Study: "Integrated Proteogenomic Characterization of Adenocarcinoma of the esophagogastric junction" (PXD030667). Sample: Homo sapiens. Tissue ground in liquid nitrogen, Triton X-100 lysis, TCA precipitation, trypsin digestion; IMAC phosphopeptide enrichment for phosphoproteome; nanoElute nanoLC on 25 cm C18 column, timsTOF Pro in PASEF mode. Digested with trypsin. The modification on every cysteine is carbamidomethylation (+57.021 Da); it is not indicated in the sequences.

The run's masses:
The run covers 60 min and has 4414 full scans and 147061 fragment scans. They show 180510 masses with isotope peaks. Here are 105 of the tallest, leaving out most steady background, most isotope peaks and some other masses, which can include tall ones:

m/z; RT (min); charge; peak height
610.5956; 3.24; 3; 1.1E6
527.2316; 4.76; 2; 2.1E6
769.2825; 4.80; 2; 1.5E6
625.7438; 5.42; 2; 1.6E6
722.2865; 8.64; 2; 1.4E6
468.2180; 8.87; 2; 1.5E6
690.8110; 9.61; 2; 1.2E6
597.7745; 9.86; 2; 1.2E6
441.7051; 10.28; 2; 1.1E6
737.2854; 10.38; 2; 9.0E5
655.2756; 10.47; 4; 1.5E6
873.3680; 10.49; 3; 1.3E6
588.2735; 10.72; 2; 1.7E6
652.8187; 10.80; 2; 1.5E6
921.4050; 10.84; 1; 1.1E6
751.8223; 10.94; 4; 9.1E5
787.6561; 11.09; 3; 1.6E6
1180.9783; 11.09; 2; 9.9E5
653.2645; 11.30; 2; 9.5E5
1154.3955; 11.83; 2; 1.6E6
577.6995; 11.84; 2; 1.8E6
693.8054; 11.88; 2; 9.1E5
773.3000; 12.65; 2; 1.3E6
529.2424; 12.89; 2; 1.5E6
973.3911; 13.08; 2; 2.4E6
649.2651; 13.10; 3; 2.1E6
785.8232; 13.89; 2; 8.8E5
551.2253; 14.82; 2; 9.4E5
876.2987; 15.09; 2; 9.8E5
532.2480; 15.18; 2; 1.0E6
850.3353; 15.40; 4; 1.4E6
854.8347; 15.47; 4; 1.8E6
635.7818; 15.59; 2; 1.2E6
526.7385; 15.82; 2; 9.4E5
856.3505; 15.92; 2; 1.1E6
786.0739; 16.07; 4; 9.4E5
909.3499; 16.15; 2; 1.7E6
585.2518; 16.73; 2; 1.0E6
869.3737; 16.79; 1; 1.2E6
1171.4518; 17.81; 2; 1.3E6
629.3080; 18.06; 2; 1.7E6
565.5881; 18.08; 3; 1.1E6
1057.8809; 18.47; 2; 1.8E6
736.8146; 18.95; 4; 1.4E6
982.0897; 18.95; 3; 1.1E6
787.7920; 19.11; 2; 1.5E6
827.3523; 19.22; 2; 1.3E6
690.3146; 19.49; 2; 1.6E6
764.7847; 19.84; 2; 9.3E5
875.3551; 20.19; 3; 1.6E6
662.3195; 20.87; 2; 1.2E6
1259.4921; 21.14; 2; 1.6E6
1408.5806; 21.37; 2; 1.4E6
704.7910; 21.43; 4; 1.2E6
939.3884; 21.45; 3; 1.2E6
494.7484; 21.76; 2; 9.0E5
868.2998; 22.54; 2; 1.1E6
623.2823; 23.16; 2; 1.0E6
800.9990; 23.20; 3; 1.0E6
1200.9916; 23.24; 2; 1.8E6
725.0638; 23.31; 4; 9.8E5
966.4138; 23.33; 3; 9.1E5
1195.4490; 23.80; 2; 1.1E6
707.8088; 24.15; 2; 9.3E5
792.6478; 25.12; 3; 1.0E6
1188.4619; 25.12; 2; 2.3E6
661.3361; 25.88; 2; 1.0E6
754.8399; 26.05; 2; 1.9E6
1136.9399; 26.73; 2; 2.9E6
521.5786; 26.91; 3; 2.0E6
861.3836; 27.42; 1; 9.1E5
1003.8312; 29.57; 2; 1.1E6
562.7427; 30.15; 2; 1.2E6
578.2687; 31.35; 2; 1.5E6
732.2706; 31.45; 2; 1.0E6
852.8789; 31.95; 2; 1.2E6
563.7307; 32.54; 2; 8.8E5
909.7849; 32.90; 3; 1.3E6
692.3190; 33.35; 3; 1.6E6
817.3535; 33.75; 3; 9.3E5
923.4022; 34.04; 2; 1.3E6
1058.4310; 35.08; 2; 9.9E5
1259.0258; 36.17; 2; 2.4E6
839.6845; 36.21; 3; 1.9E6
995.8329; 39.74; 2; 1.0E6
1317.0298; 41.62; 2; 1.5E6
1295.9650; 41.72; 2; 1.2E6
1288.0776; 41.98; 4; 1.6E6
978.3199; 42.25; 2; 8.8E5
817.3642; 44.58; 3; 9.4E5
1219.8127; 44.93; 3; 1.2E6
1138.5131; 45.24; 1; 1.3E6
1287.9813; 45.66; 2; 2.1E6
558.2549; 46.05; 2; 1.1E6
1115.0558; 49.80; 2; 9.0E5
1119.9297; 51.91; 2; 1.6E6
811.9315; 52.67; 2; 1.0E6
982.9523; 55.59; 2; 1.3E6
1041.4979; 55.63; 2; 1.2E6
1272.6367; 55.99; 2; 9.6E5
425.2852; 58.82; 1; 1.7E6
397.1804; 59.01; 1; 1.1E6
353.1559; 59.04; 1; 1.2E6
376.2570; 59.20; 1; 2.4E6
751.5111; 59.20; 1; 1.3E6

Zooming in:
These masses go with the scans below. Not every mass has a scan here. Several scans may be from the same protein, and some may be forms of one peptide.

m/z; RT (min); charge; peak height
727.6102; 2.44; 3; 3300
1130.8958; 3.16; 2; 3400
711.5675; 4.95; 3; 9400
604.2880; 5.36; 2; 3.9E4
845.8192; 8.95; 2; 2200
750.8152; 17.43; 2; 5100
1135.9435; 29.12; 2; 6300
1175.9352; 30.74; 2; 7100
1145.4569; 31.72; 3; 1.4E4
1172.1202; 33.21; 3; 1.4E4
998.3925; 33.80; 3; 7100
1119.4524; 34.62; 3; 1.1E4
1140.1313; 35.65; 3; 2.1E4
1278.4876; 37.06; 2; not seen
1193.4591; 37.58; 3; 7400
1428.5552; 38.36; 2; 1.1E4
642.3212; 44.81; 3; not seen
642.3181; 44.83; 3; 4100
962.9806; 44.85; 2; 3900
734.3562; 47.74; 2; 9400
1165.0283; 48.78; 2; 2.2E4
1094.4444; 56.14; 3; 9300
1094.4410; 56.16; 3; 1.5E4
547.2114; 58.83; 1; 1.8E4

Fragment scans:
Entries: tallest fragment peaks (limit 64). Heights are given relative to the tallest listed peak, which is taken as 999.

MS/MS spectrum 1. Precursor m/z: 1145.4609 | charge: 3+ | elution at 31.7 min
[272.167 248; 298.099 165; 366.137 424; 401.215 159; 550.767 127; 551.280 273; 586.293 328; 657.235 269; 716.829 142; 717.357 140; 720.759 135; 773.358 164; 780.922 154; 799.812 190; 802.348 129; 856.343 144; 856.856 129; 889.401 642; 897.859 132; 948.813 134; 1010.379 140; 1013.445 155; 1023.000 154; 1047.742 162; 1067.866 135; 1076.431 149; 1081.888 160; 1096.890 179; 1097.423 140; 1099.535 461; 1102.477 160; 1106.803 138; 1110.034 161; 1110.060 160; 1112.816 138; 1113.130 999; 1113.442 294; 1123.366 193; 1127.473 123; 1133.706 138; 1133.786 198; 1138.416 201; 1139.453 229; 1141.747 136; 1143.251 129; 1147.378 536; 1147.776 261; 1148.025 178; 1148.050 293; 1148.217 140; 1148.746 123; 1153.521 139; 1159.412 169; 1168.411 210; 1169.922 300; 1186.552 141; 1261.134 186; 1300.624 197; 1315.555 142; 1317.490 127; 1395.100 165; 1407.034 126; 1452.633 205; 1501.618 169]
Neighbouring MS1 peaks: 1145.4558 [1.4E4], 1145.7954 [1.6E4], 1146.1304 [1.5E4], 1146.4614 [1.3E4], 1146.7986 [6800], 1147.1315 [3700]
Fragment annotation:
* 272.167 = y2
* 401.215 = y3
* 586.293 = y5
* 889.401 = y8
* 1067.866 = b18++
* 1099.535 = y10
* 1112.816 = precursor-H3PO4+++
* 1139.453 = precursor-H2O+++
* 1159.412 = b21-H2O++
* 1168.411 = b21++
* 1186.552 = y11
* 1300.624 = y13
* 1452.633 = y27-H2O++
Putative peptide: ESES(+79.97)ALM(+15.99)EDRDESEVSDEGGSPISSEGQEPR [20%]; else ESESALM(+15.99)EDRDES(+79.97)EVSDEGGSPISSEGQEPR [15%]; else ESESALM(+15.99)EDRDESEVS(+79.97)DEGGSPISSEGQEPR [10%]; else ES(+79.97)ESALM(+15.99)EDRDESEVSDEGGSPISSEGQEPR [10%]

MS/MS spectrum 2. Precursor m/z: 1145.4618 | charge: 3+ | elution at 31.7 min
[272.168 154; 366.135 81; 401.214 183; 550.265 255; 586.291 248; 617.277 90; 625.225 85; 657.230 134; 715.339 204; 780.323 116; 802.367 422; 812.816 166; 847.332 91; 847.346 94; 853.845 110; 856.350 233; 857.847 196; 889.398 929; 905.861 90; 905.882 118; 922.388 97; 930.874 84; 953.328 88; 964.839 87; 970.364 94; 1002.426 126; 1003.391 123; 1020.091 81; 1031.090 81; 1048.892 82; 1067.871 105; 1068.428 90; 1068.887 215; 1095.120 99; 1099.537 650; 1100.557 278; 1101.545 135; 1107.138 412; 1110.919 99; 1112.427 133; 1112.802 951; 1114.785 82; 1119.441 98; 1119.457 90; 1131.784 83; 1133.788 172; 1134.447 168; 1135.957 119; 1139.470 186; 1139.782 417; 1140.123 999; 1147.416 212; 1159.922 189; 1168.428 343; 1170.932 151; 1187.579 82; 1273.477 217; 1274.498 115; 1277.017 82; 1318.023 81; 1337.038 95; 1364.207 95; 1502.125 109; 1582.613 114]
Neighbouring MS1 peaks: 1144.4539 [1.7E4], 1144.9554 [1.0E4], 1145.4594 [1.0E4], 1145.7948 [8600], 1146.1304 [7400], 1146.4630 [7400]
Fragment annotation:
* 272.168 = y2
* 401.214 = y3
* 550.265 = y10++
* 586.291 = y5
* 617.277 = b6
* 715.339 = y6
* 802.367 = y7
* 812.816 = b14++
* 847.332 = y16-H2O++
* 853.845 = b15-NH3++
* 856.350 = y16++
* 889.398 = y8
* 905.882 = y17++
* 1067.871 = b18++
* 1099.537 = y10
* 1112.802 = precursor-H3PO4+++
* 1119.441 = b21-H3PO4++
* 1135.957 = y21++
* 1139.470 = precursor-H2O+++
* 1139.782 = precursor-NH3+++
* 1140.123 = precursor-NH3+++ isotope
* 1159.922 = b21-NH3++
* 1168.428 = b21++
* 1273.477 = b23++
Putative peptide: ESESALM(+15.99)EDRDESEVS(+79.97)DEGGSPISSEGQEPR [60%]; else ESESALM(+15.99)EDRDESEVSDEGGS(+79.97)PISSEGQEPR [15%]; else ESESALM(+15.99)EDRDES(+79.97)EVSDEGGSPISSEGQEPR [5%]

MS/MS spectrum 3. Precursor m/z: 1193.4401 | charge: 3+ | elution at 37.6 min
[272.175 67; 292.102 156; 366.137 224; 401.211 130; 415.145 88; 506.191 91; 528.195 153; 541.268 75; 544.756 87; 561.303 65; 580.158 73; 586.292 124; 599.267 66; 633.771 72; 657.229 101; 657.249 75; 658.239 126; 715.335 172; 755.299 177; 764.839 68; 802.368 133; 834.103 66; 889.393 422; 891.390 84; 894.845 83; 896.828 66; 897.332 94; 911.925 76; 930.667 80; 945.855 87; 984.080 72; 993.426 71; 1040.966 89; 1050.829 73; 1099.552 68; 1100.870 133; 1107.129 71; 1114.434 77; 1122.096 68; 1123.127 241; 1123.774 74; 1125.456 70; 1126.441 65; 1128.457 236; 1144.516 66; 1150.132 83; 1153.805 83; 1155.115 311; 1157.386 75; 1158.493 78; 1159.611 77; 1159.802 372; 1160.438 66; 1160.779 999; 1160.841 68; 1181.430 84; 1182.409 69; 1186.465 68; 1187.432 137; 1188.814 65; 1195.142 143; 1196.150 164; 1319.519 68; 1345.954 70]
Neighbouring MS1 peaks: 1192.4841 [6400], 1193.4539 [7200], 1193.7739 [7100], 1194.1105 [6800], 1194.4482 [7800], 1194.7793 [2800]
Fragment annotation:
* 272.175 = y2
* 401.211 = y3
* 415.145 = b4-H3PO4
* 541.268 = y10-H2O++
* 586.292 = y5
* 599.267 = b6-H3PO4
* 633.771 = y11++
* 715.335 = y6
* 802.368 = y7
* 889.393 = y8
* 945.855 = y17++
* 1099.552 = y10
* 1160.779 = precursor-H3PO4+++
* 1187.432 = precursor-H2O+++
Putative peptide: ESES(+79.97)ALMEDRDESEVS(+79.97)DEGGS(+79.97)PISSEGQEPR [25%]; else ES(+79.97)ESALMEDRDESEVS(+79.97)DEGGS(+79.97)PISSEGQEPR [15%]; else ESES(+79.97)ALMEDRDES(+79.97)EVSDEGGS(+79.97)PISSEGQEPR [15%]; else ESESALMEDRDES(+79.97)EVS(+79.97)DEGGS(+79.97)PISSEGQEPR [10%]

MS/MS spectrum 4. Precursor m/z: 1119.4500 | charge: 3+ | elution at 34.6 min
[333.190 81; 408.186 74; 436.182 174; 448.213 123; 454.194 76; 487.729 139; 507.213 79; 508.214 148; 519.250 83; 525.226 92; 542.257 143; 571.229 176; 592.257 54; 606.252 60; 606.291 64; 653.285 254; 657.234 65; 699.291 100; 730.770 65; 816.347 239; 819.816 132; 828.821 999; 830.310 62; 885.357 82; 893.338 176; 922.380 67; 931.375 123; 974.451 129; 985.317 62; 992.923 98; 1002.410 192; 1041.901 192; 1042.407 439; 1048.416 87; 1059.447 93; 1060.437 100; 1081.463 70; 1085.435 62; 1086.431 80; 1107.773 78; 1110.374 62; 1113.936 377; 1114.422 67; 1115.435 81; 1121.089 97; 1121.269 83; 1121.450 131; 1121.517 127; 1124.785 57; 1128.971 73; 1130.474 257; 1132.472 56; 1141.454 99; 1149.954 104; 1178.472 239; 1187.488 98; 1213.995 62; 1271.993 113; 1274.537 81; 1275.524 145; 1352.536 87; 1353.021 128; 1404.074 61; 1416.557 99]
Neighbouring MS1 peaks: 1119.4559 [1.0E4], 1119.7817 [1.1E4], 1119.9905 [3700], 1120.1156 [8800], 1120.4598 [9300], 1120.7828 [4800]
Fragment annotation:
* 333.190 = y3
* 436.182 = b5-H2O
* 448.213 = y4
* 454.194 = b5
* 487.729 = y10++
* 507.213 = b6-H2O
* 519.250 = y5
* 525.226 = b6
* 542.257 = internal-PGSTAQ
* 571.229 = y11++
* 606.291 = y6
* 653.285 = b7
* 816.347 = b8
* 819.816 = y16-H2O++
* 828.821 = y16++
* 893.338 = y17++
* 931.375 = b9
* 974.451 = y10
* 992.923 = y20-H3PO4++
* 1002.410 = b10
* 1041.901 = y20++
* 1042.407 = b11-NH3
* 1059.447 = b11
* 1085.435 = y21++
* 1113.936 = y22++
* 1128.971 = y24-H3PO4++
* 1130.474 = b12
* 1141.454 = y11
* 1187.488 = b13
* 1274.537 = b14
* 1352.536 = y27++
* 1416.557 = y28++
Putative peptide: (-17.03)-QPGSTAQYDAGAGSPEAEPTDSDS(+79.97)PPSSSADASR [98%]

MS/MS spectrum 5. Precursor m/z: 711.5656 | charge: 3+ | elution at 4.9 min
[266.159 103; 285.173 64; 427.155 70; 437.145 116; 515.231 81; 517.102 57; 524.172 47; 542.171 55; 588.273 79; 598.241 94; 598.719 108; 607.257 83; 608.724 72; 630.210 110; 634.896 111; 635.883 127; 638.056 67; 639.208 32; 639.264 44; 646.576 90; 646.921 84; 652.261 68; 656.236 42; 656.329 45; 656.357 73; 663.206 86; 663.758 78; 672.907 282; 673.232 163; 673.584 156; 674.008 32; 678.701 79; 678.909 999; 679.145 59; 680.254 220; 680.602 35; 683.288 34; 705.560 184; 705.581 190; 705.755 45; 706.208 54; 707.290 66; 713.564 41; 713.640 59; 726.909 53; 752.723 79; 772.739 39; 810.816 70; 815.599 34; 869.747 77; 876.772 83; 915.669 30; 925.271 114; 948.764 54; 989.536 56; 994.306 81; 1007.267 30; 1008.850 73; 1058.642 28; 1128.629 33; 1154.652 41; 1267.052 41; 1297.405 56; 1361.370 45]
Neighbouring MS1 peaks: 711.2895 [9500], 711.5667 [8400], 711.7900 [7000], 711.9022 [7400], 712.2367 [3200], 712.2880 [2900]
Fragment annotation:
* 266.159 = y2-H2O
* 437.145 = b4-H3PO4
* 515.231 = y8++
* 517.102 = b4-H2O
* 524.172 = b5-H3PO4
* 598.719 = y9++
* 607.257 = y10-H3PO4++
* 656.236 = y10++
* 656.329 = y5
* 678.909 = precursor-H3PO4+++
* 705.560 = precursor-H2O+++
* 707.290 = y12-H3PO4++
* 925.271 = b15++
Putative peptide: DDS(+79.97)HSAEDS(+79.97)EDEKEDHK [70%]; else DDSHS(+79.97)AEDS(+79.97)EDEKEDHK [15%]

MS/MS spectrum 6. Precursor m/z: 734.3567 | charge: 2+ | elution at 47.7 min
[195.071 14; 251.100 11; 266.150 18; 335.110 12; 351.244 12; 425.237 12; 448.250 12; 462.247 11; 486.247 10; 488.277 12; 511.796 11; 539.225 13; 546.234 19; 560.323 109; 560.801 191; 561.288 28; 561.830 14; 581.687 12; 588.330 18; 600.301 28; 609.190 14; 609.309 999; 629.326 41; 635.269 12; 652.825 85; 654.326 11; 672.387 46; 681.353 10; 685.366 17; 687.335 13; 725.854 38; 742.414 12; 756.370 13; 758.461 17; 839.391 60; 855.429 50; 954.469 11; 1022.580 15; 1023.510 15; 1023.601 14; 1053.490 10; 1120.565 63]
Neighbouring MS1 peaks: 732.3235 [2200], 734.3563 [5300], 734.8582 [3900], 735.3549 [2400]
Fragment annotation:
* 251.100 = b2
* 266.150 = internal-PPA
* 462.247 = y4
* 511.796 = y10-H3PO4++
* 560.323 = y11-H3PO4++
* 600.301 = y11-H2O++
* 609.309 = y11++
* 629.326 = b6
* 652.825 = y12++
* 672.387 = y6
* 685.366 = precursor-H3PO4++
* 725.854 = precursor-NH3++
* 839.391 = y7
* 1022.580 = y10-H3PO4
* 1023.510 = y9
* 1120.565 = y10
Putative peptide: YSPPAIS(+79.97)PLVSEK [99%]

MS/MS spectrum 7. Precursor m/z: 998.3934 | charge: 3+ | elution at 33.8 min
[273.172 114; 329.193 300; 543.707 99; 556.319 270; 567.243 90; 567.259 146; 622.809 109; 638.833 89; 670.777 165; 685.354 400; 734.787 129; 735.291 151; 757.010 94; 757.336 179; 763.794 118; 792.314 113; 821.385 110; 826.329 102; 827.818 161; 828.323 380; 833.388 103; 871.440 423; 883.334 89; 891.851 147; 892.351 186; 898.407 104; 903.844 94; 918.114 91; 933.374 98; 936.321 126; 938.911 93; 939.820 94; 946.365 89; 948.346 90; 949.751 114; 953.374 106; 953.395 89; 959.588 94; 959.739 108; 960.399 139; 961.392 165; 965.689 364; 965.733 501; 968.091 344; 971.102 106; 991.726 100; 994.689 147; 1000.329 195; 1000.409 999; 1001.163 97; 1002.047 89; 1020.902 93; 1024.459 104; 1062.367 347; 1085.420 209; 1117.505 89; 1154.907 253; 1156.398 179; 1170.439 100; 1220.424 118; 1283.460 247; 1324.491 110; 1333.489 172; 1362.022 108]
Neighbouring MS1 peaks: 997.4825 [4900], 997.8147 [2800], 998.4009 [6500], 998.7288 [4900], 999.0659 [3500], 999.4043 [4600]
Fragment annotation:
* 329.193 = y3
* 556.319 = y5
* 567.259 = b5
* 685.354 = y6
* 734.787 = y12++
* 735.291 = y12++ isotope
* 826.329 = b15-H3PO4++
* 827.818 = y14++
* 871.440 = y7
* 883.334 = y15-NH3++
* 891.851 = y15++
* 892.351 = y15++ isotope
* 948.346 = b17-H3PO4++
* 953.395 = b8
* 965.733 = precursor-H3PO4+++
* 1020.902 = y17++
* 1154.907 = b19++
* 1170.439 = b20-H3PO4++
* 1283.460 = b21++
* 1324.491 = b22-NH3++
Putative peptide: HSVNEEEQEEQGEGS(+79.97)EDEWEQVGPR [98%]

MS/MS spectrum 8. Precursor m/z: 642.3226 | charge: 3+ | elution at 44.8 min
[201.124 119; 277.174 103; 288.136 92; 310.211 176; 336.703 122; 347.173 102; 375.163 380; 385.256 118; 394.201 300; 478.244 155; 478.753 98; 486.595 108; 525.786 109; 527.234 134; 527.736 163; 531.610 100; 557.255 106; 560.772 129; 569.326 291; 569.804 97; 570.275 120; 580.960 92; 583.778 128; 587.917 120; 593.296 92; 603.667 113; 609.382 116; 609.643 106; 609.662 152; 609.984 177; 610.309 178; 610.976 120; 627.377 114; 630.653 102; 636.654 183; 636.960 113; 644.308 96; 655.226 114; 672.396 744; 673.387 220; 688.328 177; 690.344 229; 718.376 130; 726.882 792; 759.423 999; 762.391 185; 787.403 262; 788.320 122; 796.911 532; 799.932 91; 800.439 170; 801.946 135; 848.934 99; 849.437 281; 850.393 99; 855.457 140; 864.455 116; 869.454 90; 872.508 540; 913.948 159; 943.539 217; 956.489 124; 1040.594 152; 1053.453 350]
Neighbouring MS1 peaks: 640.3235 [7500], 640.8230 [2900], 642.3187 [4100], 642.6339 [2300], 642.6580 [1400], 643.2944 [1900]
Fragment annotation:
* 201.124 = a2
* 310.211 = internal-PLV
* 336.703 = y6++
* 394.201 = b7-H3PO4++
* 478.244 = b9-H3PO4++
* 527.234 = b9++
* 527.736 = b9++ isotope
* 569.326 = y11++
* 583.778 = b10++
* 609.662 = precursor-H3PO4+++
* 636.654 = precursor-NH3+++
* 644.308 = y12-NH3++
* 672.396 = y6
* 690.344 = b6-H3PO4
* 759.423 = y7
* 787.403 = b7-H3PO4
* 788.320 = b6
* 799.932 = y15-H3PO4++
* 800.439 = y15-H3PO4++ isotope
* 848.934 = y15++
* 864.455 = y16-H3PO4++
* 872.508 = y8
* 943.539 = y9
* 1040.594 = y10
* 1053.453 = b9
Putative peptide: VETKYS(+79.97)PPAISPLVSEK [85%]; else VET(+79.97)KYSPPAISPLVSEK [10%]

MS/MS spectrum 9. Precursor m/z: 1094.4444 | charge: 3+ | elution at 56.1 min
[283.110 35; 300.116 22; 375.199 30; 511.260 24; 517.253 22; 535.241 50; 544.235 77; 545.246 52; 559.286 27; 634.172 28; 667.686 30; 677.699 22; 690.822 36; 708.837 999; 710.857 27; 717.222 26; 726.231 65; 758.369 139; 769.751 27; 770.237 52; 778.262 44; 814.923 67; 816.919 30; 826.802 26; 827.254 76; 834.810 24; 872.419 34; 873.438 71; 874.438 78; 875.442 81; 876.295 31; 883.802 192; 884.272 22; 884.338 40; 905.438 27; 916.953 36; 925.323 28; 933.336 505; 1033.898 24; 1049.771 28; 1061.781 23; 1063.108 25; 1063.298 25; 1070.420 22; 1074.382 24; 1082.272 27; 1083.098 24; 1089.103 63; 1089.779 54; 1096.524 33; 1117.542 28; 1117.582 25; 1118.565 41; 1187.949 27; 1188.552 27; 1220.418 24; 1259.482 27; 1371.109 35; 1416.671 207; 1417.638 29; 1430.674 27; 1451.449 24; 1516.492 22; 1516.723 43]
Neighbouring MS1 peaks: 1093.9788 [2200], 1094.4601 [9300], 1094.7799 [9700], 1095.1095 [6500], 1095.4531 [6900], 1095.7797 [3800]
Fragment annotation:
* 300.116 = internal-PDS
* 535.241 = y5
* 544.235 = internal-PDSPF
* 559.286 = y11++
* 708.837 = y14++
* 758.369 = y15++
* 814.923 = y16++
* 872.419 = y17++
* 873.438 = y9
* 874.438 = y9 isotope
* 875.442 = y9 2nd isotope
* 1061.781 = precursor-H3PO4+++
* 1117.582 = y11
* 1416.671 = y14
* 1451.449 = b12
Putative peptide: T(+79.97)CNS(+79.97)PQNSTDSVSDIVPDSPFPGALGSDTR [30%]; else TCNS(+79.97)PQNS(+79.97)TDSVSDIVPDSPFPGALGSDTR [10%]; else TCNS(+79.97)PQNSTDS(+79.97)VSDIVPDSPFPGALGSDTR [10%]; else T(+79.97)CNSPQNS(+79.97)TDSVSDIVPDSPFPGALGSDTR [10%]

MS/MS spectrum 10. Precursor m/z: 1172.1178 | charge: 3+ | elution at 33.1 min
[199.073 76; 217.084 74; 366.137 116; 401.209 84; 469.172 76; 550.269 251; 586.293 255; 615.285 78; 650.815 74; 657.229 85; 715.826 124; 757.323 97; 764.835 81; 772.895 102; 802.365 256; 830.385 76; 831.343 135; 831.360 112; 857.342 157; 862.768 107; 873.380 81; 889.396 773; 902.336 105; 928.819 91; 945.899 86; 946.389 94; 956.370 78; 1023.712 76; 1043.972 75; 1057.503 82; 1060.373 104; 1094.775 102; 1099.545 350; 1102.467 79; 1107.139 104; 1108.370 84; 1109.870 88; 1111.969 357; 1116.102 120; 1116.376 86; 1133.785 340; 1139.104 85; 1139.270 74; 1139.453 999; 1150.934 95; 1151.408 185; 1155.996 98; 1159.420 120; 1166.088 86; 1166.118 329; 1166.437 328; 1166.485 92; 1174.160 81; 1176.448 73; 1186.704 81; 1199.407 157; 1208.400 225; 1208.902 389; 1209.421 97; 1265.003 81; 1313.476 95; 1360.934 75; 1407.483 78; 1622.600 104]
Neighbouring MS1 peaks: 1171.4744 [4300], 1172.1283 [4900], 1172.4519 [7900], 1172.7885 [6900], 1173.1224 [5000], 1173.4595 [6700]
Fragment annotation:
* 199.073 = b2-H2O
* 217.084 = b2
* 401.209 = y3
* 550.269 = y10++
* 586.293 = y5
* 650.815 = y13++
* 802.365 = y7
* 889.396 = y8
* 902.336 = b15++
* 1099.545 = y10
* 1139.453 = precursor-H3PO4+++
* 1159.420 = b21-H3PO4++
* 1166.118 = precursor-H2O+++
* 1166.437 = precursor-NH3+++
* 1199.407 = b21-H2O++
* 1208.400 = b21++
* 1208.902 = b21++ isotope
* 1313.476 = b23++
Putative peptide: ESES(+79.97)ALM(+15.99)EDRDESEVS(+79.97)DEGGSPISSEGQEPR [25%]; else ESES(+79.97)ALM(+15.99)EDRDESEVSDEGGS(+79.97)PISSEGQEPR [25%]; else ESES(+79.97)ALM(+15.99)EDRDES(+79.97)EVSDEGGSPISSEGQEPR [10%]; else ES(+79.97)ESALM(+15.99)EDRDESEVS(+79.97)DEGGSPISSEGQEPR [5%]

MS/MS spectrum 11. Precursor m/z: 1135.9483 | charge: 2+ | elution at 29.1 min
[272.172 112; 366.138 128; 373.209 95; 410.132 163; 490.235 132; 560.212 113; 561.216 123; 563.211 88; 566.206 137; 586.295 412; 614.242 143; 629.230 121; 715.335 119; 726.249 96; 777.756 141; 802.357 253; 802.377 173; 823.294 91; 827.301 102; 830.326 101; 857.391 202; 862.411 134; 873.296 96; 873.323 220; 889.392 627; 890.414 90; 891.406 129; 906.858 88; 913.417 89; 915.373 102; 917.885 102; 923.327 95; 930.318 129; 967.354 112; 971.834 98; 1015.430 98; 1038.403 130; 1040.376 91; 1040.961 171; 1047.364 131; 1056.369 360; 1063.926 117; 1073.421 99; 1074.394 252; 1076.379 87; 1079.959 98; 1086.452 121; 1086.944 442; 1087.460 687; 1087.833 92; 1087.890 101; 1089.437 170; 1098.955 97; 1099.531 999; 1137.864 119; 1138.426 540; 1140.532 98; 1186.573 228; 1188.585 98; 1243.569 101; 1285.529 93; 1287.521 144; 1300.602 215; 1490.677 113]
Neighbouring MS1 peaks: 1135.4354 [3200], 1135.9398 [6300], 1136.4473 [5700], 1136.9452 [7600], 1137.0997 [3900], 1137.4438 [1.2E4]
Fragment annotation:
* 272.172 = y2
* 560.212 = b5
* 586.295 = y5
* 629.230 = b6-H3PO4
* 715.335 = y6
* 802.377 = y7
* 873.323 = b8-H3PO4
* 889.392 = y8
* 930.318 = b9-H3PO4
* 1074.394 = b11-H3PO4
* 1086.944 = precursor-H3PO4++
* 1099.531 = y10
* 1186.573 = y11
* 1243.569 = y12
* 1300.602 = y13
Putative peptide: DESEVS(+79.97)DEGGSPISSEGQEPR [90%]; else DES(+79.97)EVSDEGGSPISSEGQEPR [10%]

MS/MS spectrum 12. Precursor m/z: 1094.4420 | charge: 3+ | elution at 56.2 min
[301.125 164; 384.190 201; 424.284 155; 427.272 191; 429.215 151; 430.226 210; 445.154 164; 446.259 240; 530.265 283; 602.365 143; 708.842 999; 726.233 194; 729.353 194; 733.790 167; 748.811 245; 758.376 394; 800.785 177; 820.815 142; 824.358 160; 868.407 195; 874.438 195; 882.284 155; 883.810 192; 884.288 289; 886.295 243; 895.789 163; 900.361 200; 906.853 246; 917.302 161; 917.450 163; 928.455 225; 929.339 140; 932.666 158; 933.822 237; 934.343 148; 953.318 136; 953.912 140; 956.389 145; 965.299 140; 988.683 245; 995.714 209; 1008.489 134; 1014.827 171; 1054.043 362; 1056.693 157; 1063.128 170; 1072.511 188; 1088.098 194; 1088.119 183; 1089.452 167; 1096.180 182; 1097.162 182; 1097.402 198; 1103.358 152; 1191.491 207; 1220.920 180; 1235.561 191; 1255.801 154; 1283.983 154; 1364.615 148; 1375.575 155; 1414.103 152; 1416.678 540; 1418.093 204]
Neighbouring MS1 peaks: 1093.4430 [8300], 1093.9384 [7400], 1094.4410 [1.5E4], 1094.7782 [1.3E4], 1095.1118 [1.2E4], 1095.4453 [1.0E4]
Fragment annotation:
* 445.154 = b4-H3PO4
* 708.842 = y14++
* 758.376 = y15++
* 882.284 = b7
* 1416.678 = y14
Putative peptide: TCNS(+79.97)PQNSTDS(+79.97)VSDIVPDSPFPGALGSDTR [20%]; else TCNS(+79.97)PQNSTDSVS(+79.97)DIVPDSPFPGALGSDTR [15%]; else TCNS(+79.97)PQNS(+79.97)TDSVSDIVPDSPFPGALGSDTR [10%]; else TCNS(+79.97)PQNST(+79.97)DSVSDIVPDSPFPGALGSDTR [5%]

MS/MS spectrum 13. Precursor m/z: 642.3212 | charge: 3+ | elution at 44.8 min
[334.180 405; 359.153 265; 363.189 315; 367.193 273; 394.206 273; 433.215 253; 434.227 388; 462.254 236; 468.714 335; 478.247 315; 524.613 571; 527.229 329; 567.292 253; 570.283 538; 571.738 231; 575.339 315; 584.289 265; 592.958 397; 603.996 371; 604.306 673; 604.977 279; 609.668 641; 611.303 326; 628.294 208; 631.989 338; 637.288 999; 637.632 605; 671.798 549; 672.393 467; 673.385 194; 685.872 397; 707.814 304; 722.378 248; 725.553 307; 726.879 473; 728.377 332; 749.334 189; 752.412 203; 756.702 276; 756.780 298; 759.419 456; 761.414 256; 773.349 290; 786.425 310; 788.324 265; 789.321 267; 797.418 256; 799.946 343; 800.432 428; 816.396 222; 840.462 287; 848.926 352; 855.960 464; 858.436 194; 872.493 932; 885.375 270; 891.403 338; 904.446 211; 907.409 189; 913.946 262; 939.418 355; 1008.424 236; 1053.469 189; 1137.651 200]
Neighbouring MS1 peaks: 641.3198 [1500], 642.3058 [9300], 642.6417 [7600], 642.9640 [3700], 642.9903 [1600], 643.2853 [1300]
The same precursor as scan 8 and at about the same time. Shared peaks include that scan's b6, b9, b9++, y6, y7, y8 and y15++.
Fragment annotation:
* 363.189 = y3
* 394.206 = b7-H3PO4++
* 462.254 = y4
* 478.247 = b9-H3PO4++
* 527.229 = b9++
* 575.339 = y5
* 604.306 = b5-NH3
* 609.668 = precursor-H3PO4+++
* 672.393 = y6
* 759.419 = y7
* 788.324 = b6
* 789.321 = b6 isotope
* 799.946 = y15-H3PO4++
* 816.396 = b15-H2O++
* 848.926 = y15++
* 872.493 = y8
* 885.375 = b7
* 904.446 = y16-H2O++
* 1053.469 = b9
* 1137.651 = y11
Putative peptide: VETKYS(+79.97)PPAISPLVSEK [80%]; else VETKY(+79.97)SPPAISPLVSEK [15%]

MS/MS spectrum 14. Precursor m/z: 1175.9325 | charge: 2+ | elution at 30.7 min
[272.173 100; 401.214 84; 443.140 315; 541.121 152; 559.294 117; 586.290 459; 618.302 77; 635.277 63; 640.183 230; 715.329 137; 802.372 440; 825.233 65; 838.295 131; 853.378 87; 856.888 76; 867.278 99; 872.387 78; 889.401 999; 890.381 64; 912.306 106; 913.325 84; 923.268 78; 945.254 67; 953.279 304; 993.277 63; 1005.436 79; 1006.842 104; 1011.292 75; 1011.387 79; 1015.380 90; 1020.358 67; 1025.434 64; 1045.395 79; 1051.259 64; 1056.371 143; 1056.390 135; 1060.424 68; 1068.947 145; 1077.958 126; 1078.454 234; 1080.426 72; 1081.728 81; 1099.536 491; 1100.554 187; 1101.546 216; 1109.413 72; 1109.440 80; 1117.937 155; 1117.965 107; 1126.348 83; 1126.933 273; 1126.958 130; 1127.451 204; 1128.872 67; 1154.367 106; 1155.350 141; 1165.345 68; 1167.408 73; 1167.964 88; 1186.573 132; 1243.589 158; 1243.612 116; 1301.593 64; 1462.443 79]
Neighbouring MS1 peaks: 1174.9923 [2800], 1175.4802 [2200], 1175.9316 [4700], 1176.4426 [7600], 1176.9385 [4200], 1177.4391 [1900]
Against scan 11, this peptide measures about 79.97 Da heavier. Recurring here: scan 11's y2, y5, y6, y7, y8, y10, y11 and y12. Shifted by that mass: that scan's b5 to 640.183.
Fragment annotation:
* 272.173 = y2
* 401.214 = y3
* 443.140 = b4-H3PO4
* 541.121 = b4
* 586.290 = y5
* 640.183 = b5
* 715.329 = y6
* 802.372 = y7
* 856.888 = y17-H3PO4++
* 872.387 = y8-NH3
* 889.401 = y8
* 953.279 = b8-H3PO4
* 1045.395 = y19-NH3++
* 1051.259 = b8
* 1099.536 = y10
* 1109.413 = y20-H2O++
* 1126.933 = precursor-H3PO4++
* 1154.367 = b11-H3PO4
* 1167.408 = precursor-NH3++
* 1186.573 = y11
* 1243.589 = y12
* 1462.443 = b13
Putative peptide: DES(+79.97)EVS(+79.97)DEGGSPISSEGQEPR [99%]

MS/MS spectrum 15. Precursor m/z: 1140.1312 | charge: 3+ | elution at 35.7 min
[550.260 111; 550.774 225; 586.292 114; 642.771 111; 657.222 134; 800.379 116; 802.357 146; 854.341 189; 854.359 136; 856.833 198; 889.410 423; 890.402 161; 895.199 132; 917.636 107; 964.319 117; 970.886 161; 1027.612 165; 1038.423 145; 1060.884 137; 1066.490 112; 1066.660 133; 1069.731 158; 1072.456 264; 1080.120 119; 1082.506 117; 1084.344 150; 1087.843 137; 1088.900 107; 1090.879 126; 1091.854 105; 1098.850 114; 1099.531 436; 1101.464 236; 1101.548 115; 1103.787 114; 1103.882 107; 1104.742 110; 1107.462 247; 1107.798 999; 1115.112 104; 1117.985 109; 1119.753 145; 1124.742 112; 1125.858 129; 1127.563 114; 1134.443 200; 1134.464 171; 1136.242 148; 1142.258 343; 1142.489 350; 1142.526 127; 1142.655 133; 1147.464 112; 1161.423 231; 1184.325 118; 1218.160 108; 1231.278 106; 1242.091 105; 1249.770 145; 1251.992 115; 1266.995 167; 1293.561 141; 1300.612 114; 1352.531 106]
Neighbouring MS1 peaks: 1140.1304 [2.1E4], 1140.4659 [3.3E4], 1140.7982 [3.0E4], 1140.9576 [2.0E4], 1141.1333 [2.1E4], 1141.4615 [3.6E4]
Fragment annotation:
* 586.292 = y5
* 802.357 = y7
* 889.410 = y8
* 1082.506 = y10-NH3
* 1099.531 = y10
* 1107.462 = precursor-H3PO4+++
* 1134.464 = precursor-NH3+++
* 1300.612 = y13
* 1352.531 = b25++
Putative peptide: ESES(+79.97)ALMEDRDESEVSDEGGSPISSEGQEPR [25%]; else ESESALMEDRDESEVS(+79.97)DEGGSPISSEGQEPR [15%]; else ES(+79.97)ESALMEDRDESEVSDEGGSPISSEGQEPR [10%]; else ESESALMEDRDES(+79.97)EVSDEGGSPISSEGQEPR [10%]

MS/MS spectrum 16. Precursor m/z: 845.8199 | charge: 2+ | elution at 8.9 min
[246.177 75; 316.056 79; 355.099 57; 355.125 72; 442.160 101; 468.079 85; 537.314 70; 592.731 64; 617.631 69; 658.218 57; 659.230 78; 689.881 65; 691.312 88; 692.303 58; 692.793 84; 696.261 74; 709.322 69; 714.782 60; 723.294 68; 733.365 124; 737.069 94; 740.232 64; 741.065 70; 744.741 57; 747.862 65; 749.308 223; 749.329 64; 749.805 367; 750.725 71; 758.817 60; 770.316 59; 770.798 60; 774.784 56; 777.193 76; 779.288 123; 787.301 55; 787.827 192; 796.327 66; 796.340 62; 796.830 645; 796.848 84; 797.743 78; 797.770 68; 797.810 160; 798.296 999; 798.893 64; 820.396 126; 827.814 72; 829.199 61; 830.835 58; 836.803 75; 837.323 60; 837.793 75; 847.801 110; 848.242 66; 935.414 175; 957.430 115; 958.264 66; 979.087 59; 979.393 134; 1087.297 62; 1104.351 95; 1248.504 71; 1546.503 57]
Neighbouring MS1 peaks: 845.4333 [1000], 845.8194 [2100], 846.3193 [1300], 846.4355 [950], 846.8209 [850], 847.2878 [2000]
Fragment annotation:
* 246.177 = y2
* 442.160 = b4-H3PO4
* 658.218 = b6-H3PO4
* 733.365 = y6
* 796.830 = precursor-H3PO4++
* 820.396 = y7
* 836.803 = precursor-H2O++
* 935.414 = y8
* 958.264 = b8
* 1087.297 = b9
* 1104.351 = b10-H3PO4
* 1248.504 = y11-H2O
Putative peptide: S(+79.97)QEDSEDSEDKDVK [70%]; else SQEDS(+79.97)EDSEDKDVK [25%]

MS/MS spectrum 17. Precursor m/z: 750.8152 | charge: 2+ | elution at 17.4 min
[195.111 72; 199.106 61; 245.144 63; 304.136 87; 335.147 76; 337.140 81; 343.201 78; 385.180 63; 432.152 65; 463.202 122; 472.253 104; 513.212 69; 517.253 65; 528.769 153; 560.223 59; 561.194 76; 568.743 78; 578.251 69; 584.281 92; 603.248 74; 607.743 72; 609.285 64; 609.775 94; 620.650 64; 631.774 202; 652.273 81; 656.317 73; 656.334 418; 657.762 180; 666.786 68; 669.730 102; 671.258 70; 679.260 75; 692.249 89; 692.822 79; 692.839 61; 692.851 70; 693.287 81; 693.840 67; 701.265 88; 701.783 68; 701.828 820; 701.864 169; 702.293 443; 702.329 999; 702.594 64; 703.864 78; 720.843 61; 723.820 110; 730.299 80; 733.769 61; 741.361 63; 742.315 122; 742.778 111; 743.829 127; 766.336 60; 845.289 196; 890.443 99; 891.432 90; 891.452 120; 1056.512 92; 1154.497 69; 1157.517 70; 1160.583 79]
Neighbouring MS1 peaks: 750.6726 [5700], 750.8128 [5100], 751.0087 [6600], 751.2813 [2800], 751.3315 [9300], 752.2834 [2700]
Fragment annotation:
* 472.253 = y4
* 513.212 = b5-H3PO4
* 528.769 = y10-H3PO4++
* 568.743 = y10-H2O++
* 656.334 = y6
* 657.762 = y11++
* 701.828 = precursor-H3PO4++
* 702.329 = precursor-H3PO4++ isotope
* 742.315 = precursor-NH3++
* 845.289 = b7
* 890.443 = y8
* 1056.512 = y10-H3PO4
* 1154.497 = y10
* 1157.517 = b11-H3PO4
Putative peptide: VSCPS(+79.97)PHPSPEAR [99%]

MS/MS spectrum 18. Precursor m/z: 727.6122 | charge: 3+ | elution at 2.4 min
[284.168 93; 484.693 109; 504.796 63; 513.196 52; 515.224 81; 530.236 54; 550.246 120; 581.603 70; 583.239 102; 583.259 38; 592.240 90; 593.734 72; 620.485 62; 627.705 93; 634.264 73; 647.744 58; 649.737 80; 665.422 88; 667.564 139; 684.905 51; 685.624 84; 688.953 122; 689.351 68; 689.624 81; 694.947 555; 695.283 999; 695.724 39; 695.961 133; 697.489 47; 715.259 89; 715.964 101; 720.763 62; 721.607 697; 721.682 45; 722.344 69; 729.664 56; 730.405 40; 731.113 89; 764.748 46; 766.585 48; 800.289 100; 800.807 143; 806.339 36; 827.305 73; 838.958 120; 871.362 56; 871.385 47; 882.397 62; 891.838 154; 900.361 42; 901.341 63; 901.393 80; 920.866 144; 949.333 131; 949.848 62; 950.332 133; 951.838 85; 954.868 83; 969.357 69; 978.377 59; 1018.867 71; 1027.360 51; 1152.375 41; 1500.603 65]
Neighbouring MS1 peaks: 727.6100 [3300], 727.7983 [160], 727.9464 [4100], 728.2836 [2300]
Fragment annotation:
* 284.168 = y2
* 515.224 = y8++
* 583.239 = b5
* 592.240 = b11-H3PO4++
* 649.737 = b12-H3PO4++
* 694.947 = precursor-H3PO4+++
* 695.283 = precursor-H3PO4+++ isotope
* 721.607 = precursor-H2O+++
* 827.305 = b14++
* 882.397 = y7-H2O
* 891.838 = b15++
* 900.361 = b16-H3PO4++
* 949.333 = b16++
* 950.332 = b8
* 969.357 = y16++
* 1152.375 = b10
* 1500.603 = y13-H3PO4
Putative peptide: KDDSHS(+79.97)AEDSEDEKEDHK [55%]; else KDDSHSAEDS(+79.97)EDEKEDHK [30%]; else KDDS(+79.97)HSAEDSEDEKEDHK [10%]

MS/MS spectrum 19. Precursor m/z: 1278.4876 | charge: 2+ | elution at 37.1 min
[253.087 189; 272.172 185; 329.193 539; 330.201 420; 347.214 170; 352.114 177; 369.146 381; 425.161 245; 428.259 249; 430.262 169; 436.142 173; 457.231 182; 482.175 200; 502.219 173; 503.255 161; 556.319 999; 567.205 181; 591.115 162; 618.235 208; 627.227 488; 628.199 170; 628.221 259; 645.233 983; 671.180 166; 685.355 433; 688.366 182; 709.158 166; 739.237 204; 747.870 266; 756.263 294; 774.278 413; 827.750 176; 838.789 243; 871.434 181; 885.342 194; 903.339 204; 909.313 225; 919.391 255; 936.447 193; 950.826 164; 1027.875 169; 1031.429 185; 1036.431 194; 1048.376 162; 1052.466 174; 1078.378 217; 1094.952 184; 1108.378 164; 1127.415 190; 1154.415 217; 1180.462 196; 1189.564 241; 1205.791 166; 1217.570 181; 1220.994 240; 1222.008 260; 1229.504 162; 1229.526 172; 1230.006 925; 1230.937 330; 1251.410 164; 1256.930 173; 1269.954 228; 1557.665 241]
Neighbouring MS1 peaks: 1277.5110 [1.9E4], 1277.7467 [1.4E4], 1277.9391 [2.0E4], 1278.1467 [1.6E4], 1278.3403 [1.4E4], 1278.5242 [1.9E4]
Against scan 7, this peptide measures about 437.20 Da lighter. The peaks in common include that scan's y3, y5, y6 and y7.
Fragment annotation:
* 272.172 = y2
* 329.193 = y3
* 428.259 = y4
* 556.319 = y5
* 627.227 = b5-H2O
* 628.199 = b5-NH3
* 645.233 = b5
* 685.355 = y6
* 756.263 = b6-H2O
* 774.278 = b6
* 871.434 = y7
* 1127.415 = b10-H2O
* 1229.504 = precursor-H3PO4++
* 1269.954 = precursor-NH3++
Putative peptide: EEEQEEQGEGS(+79.97)EDEWEQVGPR [90%]

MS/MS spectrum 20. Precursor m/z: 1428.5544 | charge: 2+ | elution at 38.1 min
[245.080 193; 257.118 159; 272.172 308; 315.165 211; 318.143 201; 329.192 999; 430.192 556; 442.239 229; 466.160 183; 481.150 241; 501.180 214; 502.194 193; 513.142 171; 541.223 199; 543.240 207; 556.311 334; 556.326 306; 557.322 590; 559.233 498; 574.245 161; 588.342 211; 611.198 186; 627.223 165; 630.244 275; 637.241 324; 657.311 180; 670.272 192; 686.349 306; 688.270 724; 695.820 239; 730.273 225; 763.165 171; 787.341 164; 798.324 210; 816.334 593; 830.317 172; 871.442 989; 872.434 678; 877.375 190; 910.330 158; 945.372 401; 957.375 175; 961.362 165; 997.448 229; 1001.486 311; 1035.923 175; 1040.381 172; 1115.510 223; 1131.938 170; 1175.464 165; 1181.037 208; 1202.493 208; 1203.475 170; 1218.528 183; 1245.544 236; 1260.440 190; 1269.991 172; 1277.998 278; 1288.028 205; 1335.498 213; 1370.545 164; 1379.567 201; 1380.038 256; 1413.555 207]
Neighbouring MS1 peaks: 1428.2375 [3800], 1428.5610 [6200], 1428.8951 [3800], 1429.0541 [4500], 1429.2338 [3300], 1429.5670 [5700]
Relative to scan 7, the neutral mass is about 137.06 Da lighter. The peaks in common include that scan's y3, y5 and y7. Moved by the same mass: scan 7's b5 to 430.192 (b4 here), b8 to 816.334 (b7 here).
Fragment annotation:
* 272.172 = y2
* 329.192 = y3
* 430.192 = b4
* 541.223 = b5-H2O
* 556.326 = y5
* 559.233 = b5
* 670.272 = b6-H2O
* 688.270 = b6
* 798.324 = b7-H2O
* 816.334 = b7
* 871.442 = y7
* 945.372 = b8
* 1035.923 = y18-H3PO4++
* 1115.510 = y9
* 1202.493 = b10
* 1269.991 = y21-NH3++
* 1335.498 = y22++
* 1370.545 = b12-H2O
* 1379.567 = precursor-H3PO4++
Putative peptide: SVNEEEQEEQGEGS(+79.97)EDEWEQVGPR [99%]

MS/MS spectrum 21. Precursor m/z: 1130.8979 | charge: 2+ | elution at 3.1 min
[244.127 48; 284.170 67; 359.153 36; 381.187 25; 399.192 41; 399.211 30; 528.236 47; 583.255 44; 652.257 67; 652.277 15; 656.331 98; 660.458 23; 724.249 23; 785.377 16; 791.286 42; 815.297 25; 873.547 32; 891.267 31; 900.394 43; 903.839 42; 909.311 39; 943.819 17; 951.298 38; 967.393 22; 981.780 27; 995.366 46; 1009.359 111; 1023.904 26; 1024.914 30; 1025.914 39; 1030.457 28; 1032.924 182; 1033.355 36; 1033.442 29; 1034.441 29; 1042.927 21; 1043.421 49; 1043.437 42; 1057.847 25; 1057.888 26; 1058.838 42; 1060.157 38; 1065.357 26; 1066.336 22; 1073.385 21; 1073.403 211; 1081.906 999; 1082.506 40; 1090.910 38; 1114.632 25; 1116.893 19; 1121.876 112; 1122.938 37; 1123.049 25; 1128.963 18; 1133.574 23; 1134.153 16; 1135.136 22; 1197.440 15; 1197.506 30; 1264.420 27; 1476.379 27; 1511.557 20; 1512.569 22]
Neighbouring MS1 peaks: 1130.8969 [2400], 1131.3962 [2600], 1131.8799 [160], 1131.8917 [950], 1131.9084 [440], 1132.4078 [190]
Fragment annotation:
* 244.127 = b2
* 284.170 = y2
* 359.153 = b3
* 381.187 = y3-H2O
* 399.192 = y3
* 528.236 = y4
* 583.255 = b5
* 652.277 = b6-H3PO4
* 656.331 = y5
* 785.377 = y6
* 900.394 = y7
* 967.393 = b9-H3PO4
* 1057.847 = b17++
* 1065.357 = b9
* 1081.906 = precursor-H3PO4++
* 1121.876 = precursor-H2O++
* 1511.557 = y12
* 1512.569 = y12 isotope
Putative peptide: KDDSHS(+79.97)AEDS(+79.97)EDEKEDHK [50%]; else KDDS(+79.97)HSAEDS(+79.97)EDEKEDHK [50%]

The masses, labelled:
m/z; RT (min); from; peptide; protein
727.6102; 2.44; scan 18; KDDSHS(+79.97)AEDSEDEKEDHK (site uncertain); NUCKS1
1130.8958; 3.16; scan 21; KDDSHS(+79.97)AEDS(+79.97)EDEKEDHK (site uncertain); NUCKS1
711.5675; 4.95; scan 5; DDS(+79.97)HSAEDS(+79.97)EDEKEDHK (site uncertain); NUCKS1
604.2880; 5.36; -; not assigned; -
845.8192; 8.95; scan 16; S(+79.97)QEDSEDSEDKDVK (site uncertain); NUCKS1
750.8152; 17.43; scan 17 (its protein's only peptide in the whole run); VSCPS(+79.97)PHPSPEAR; TSPOAP1 (rests on one peptide)
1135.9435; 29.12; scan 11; DESEVS(+79.97)DEGGSPISSEGQEPR (site uncertain); GAK
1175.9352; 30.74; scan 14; DES(+79.97)EVS(+79.97)DEGGSPISSEGQEPR; GAK
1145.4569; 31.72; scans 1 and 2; ESESALM(+15.99)EDRDESEVS(+79.97)DEGGSPISSEGQEPR (uncertain); GAK, if the peptide is right
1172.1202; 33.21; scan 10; ESES(+79.97)ALM(+15.99)EDRDESEVS(+79.97)DEGGSPISSEGQEPR (only a guess); GAK, if the peptide is right
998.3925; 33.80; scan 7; HSVNEEEQEEQGEGS(+79.97)EDEWEQVGPR; USP10
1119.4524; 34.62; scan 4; (-17.03)-QPGSTAQYDAGAGSPEAEPTDSDS(+79.97)PPSSSADASR; GAK
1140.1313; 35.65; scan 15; ESES(+79.97)ALMEDRDESEVSDEGGSPISSEGQEPR (only a guess); GAK, if the peptide is right
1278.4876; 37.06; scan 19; EEEQEEQGEGS(+79.97)EDEWEQVGPR; USP10
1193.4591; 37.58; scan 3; ESES(+79.97)ALMEDRDESEVS(+79.97)DEGGS(+79.97)PISSEGQEPR (only a guess); GAK, if the peptide is right
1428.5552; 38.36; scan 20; SVNEEEQEEQGEGS(+79.97)EDEWEQVGPR; USP10
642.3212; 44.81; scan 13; VETKYS(+79.97)PPAISPLVSEK (site uncertain); USP10
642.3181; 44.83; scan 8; VETKYS(+79.97)PPAISPLVSEK (site uncertain); USP10
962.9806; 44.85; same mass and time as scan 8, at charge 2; VETKYS(+79.97)PPAISPLVSEK (site uncertain); USP10
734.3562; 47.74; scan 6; YSPPAIS(+79.97)PLVSEK; USP10
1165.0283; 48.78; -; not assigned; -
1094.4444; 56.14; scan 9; T(+79.97)CNS(+79.97)PQNSTDSVSDIVPDSPFPGALGSDTR (only a guess); USP10, if the peptide is right
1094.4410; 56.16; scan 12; TCNS(+79.97)PQNSTDS(+79.97)VSDIVPDSPFPGALGSDTR (only a guess); USP10, if the peptide is right
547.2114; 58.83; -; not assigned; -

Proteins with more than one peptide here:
- Scans 4, 11 and 14: 2 peptides of Cyclin-G-associated kinase (GAK, O14976). These scans cover residues 757-790 and 824-844 of its 1311 residues. Scans 1, 2, 3, 10 and 15 may belong here too.
- Scans 5, 16, 18 and 21: 3 peptides of Nuclear ubiquitous casein and cyclin-dependent kinase substrate 1 (NUCKS1, Q9H1E3). These scans cover residues 54-67 and 70-87 of its 243 residues.
- Scans 6, 7, 8, 13, 19 and 20: 5 peptides of Ubiquitin carboxyl-terminal hydrolase 10 (USP10, Q14694). These scans cover residues 360-376 and 562-586 of its 798 residues. Scans 9 and 12 may belong here too.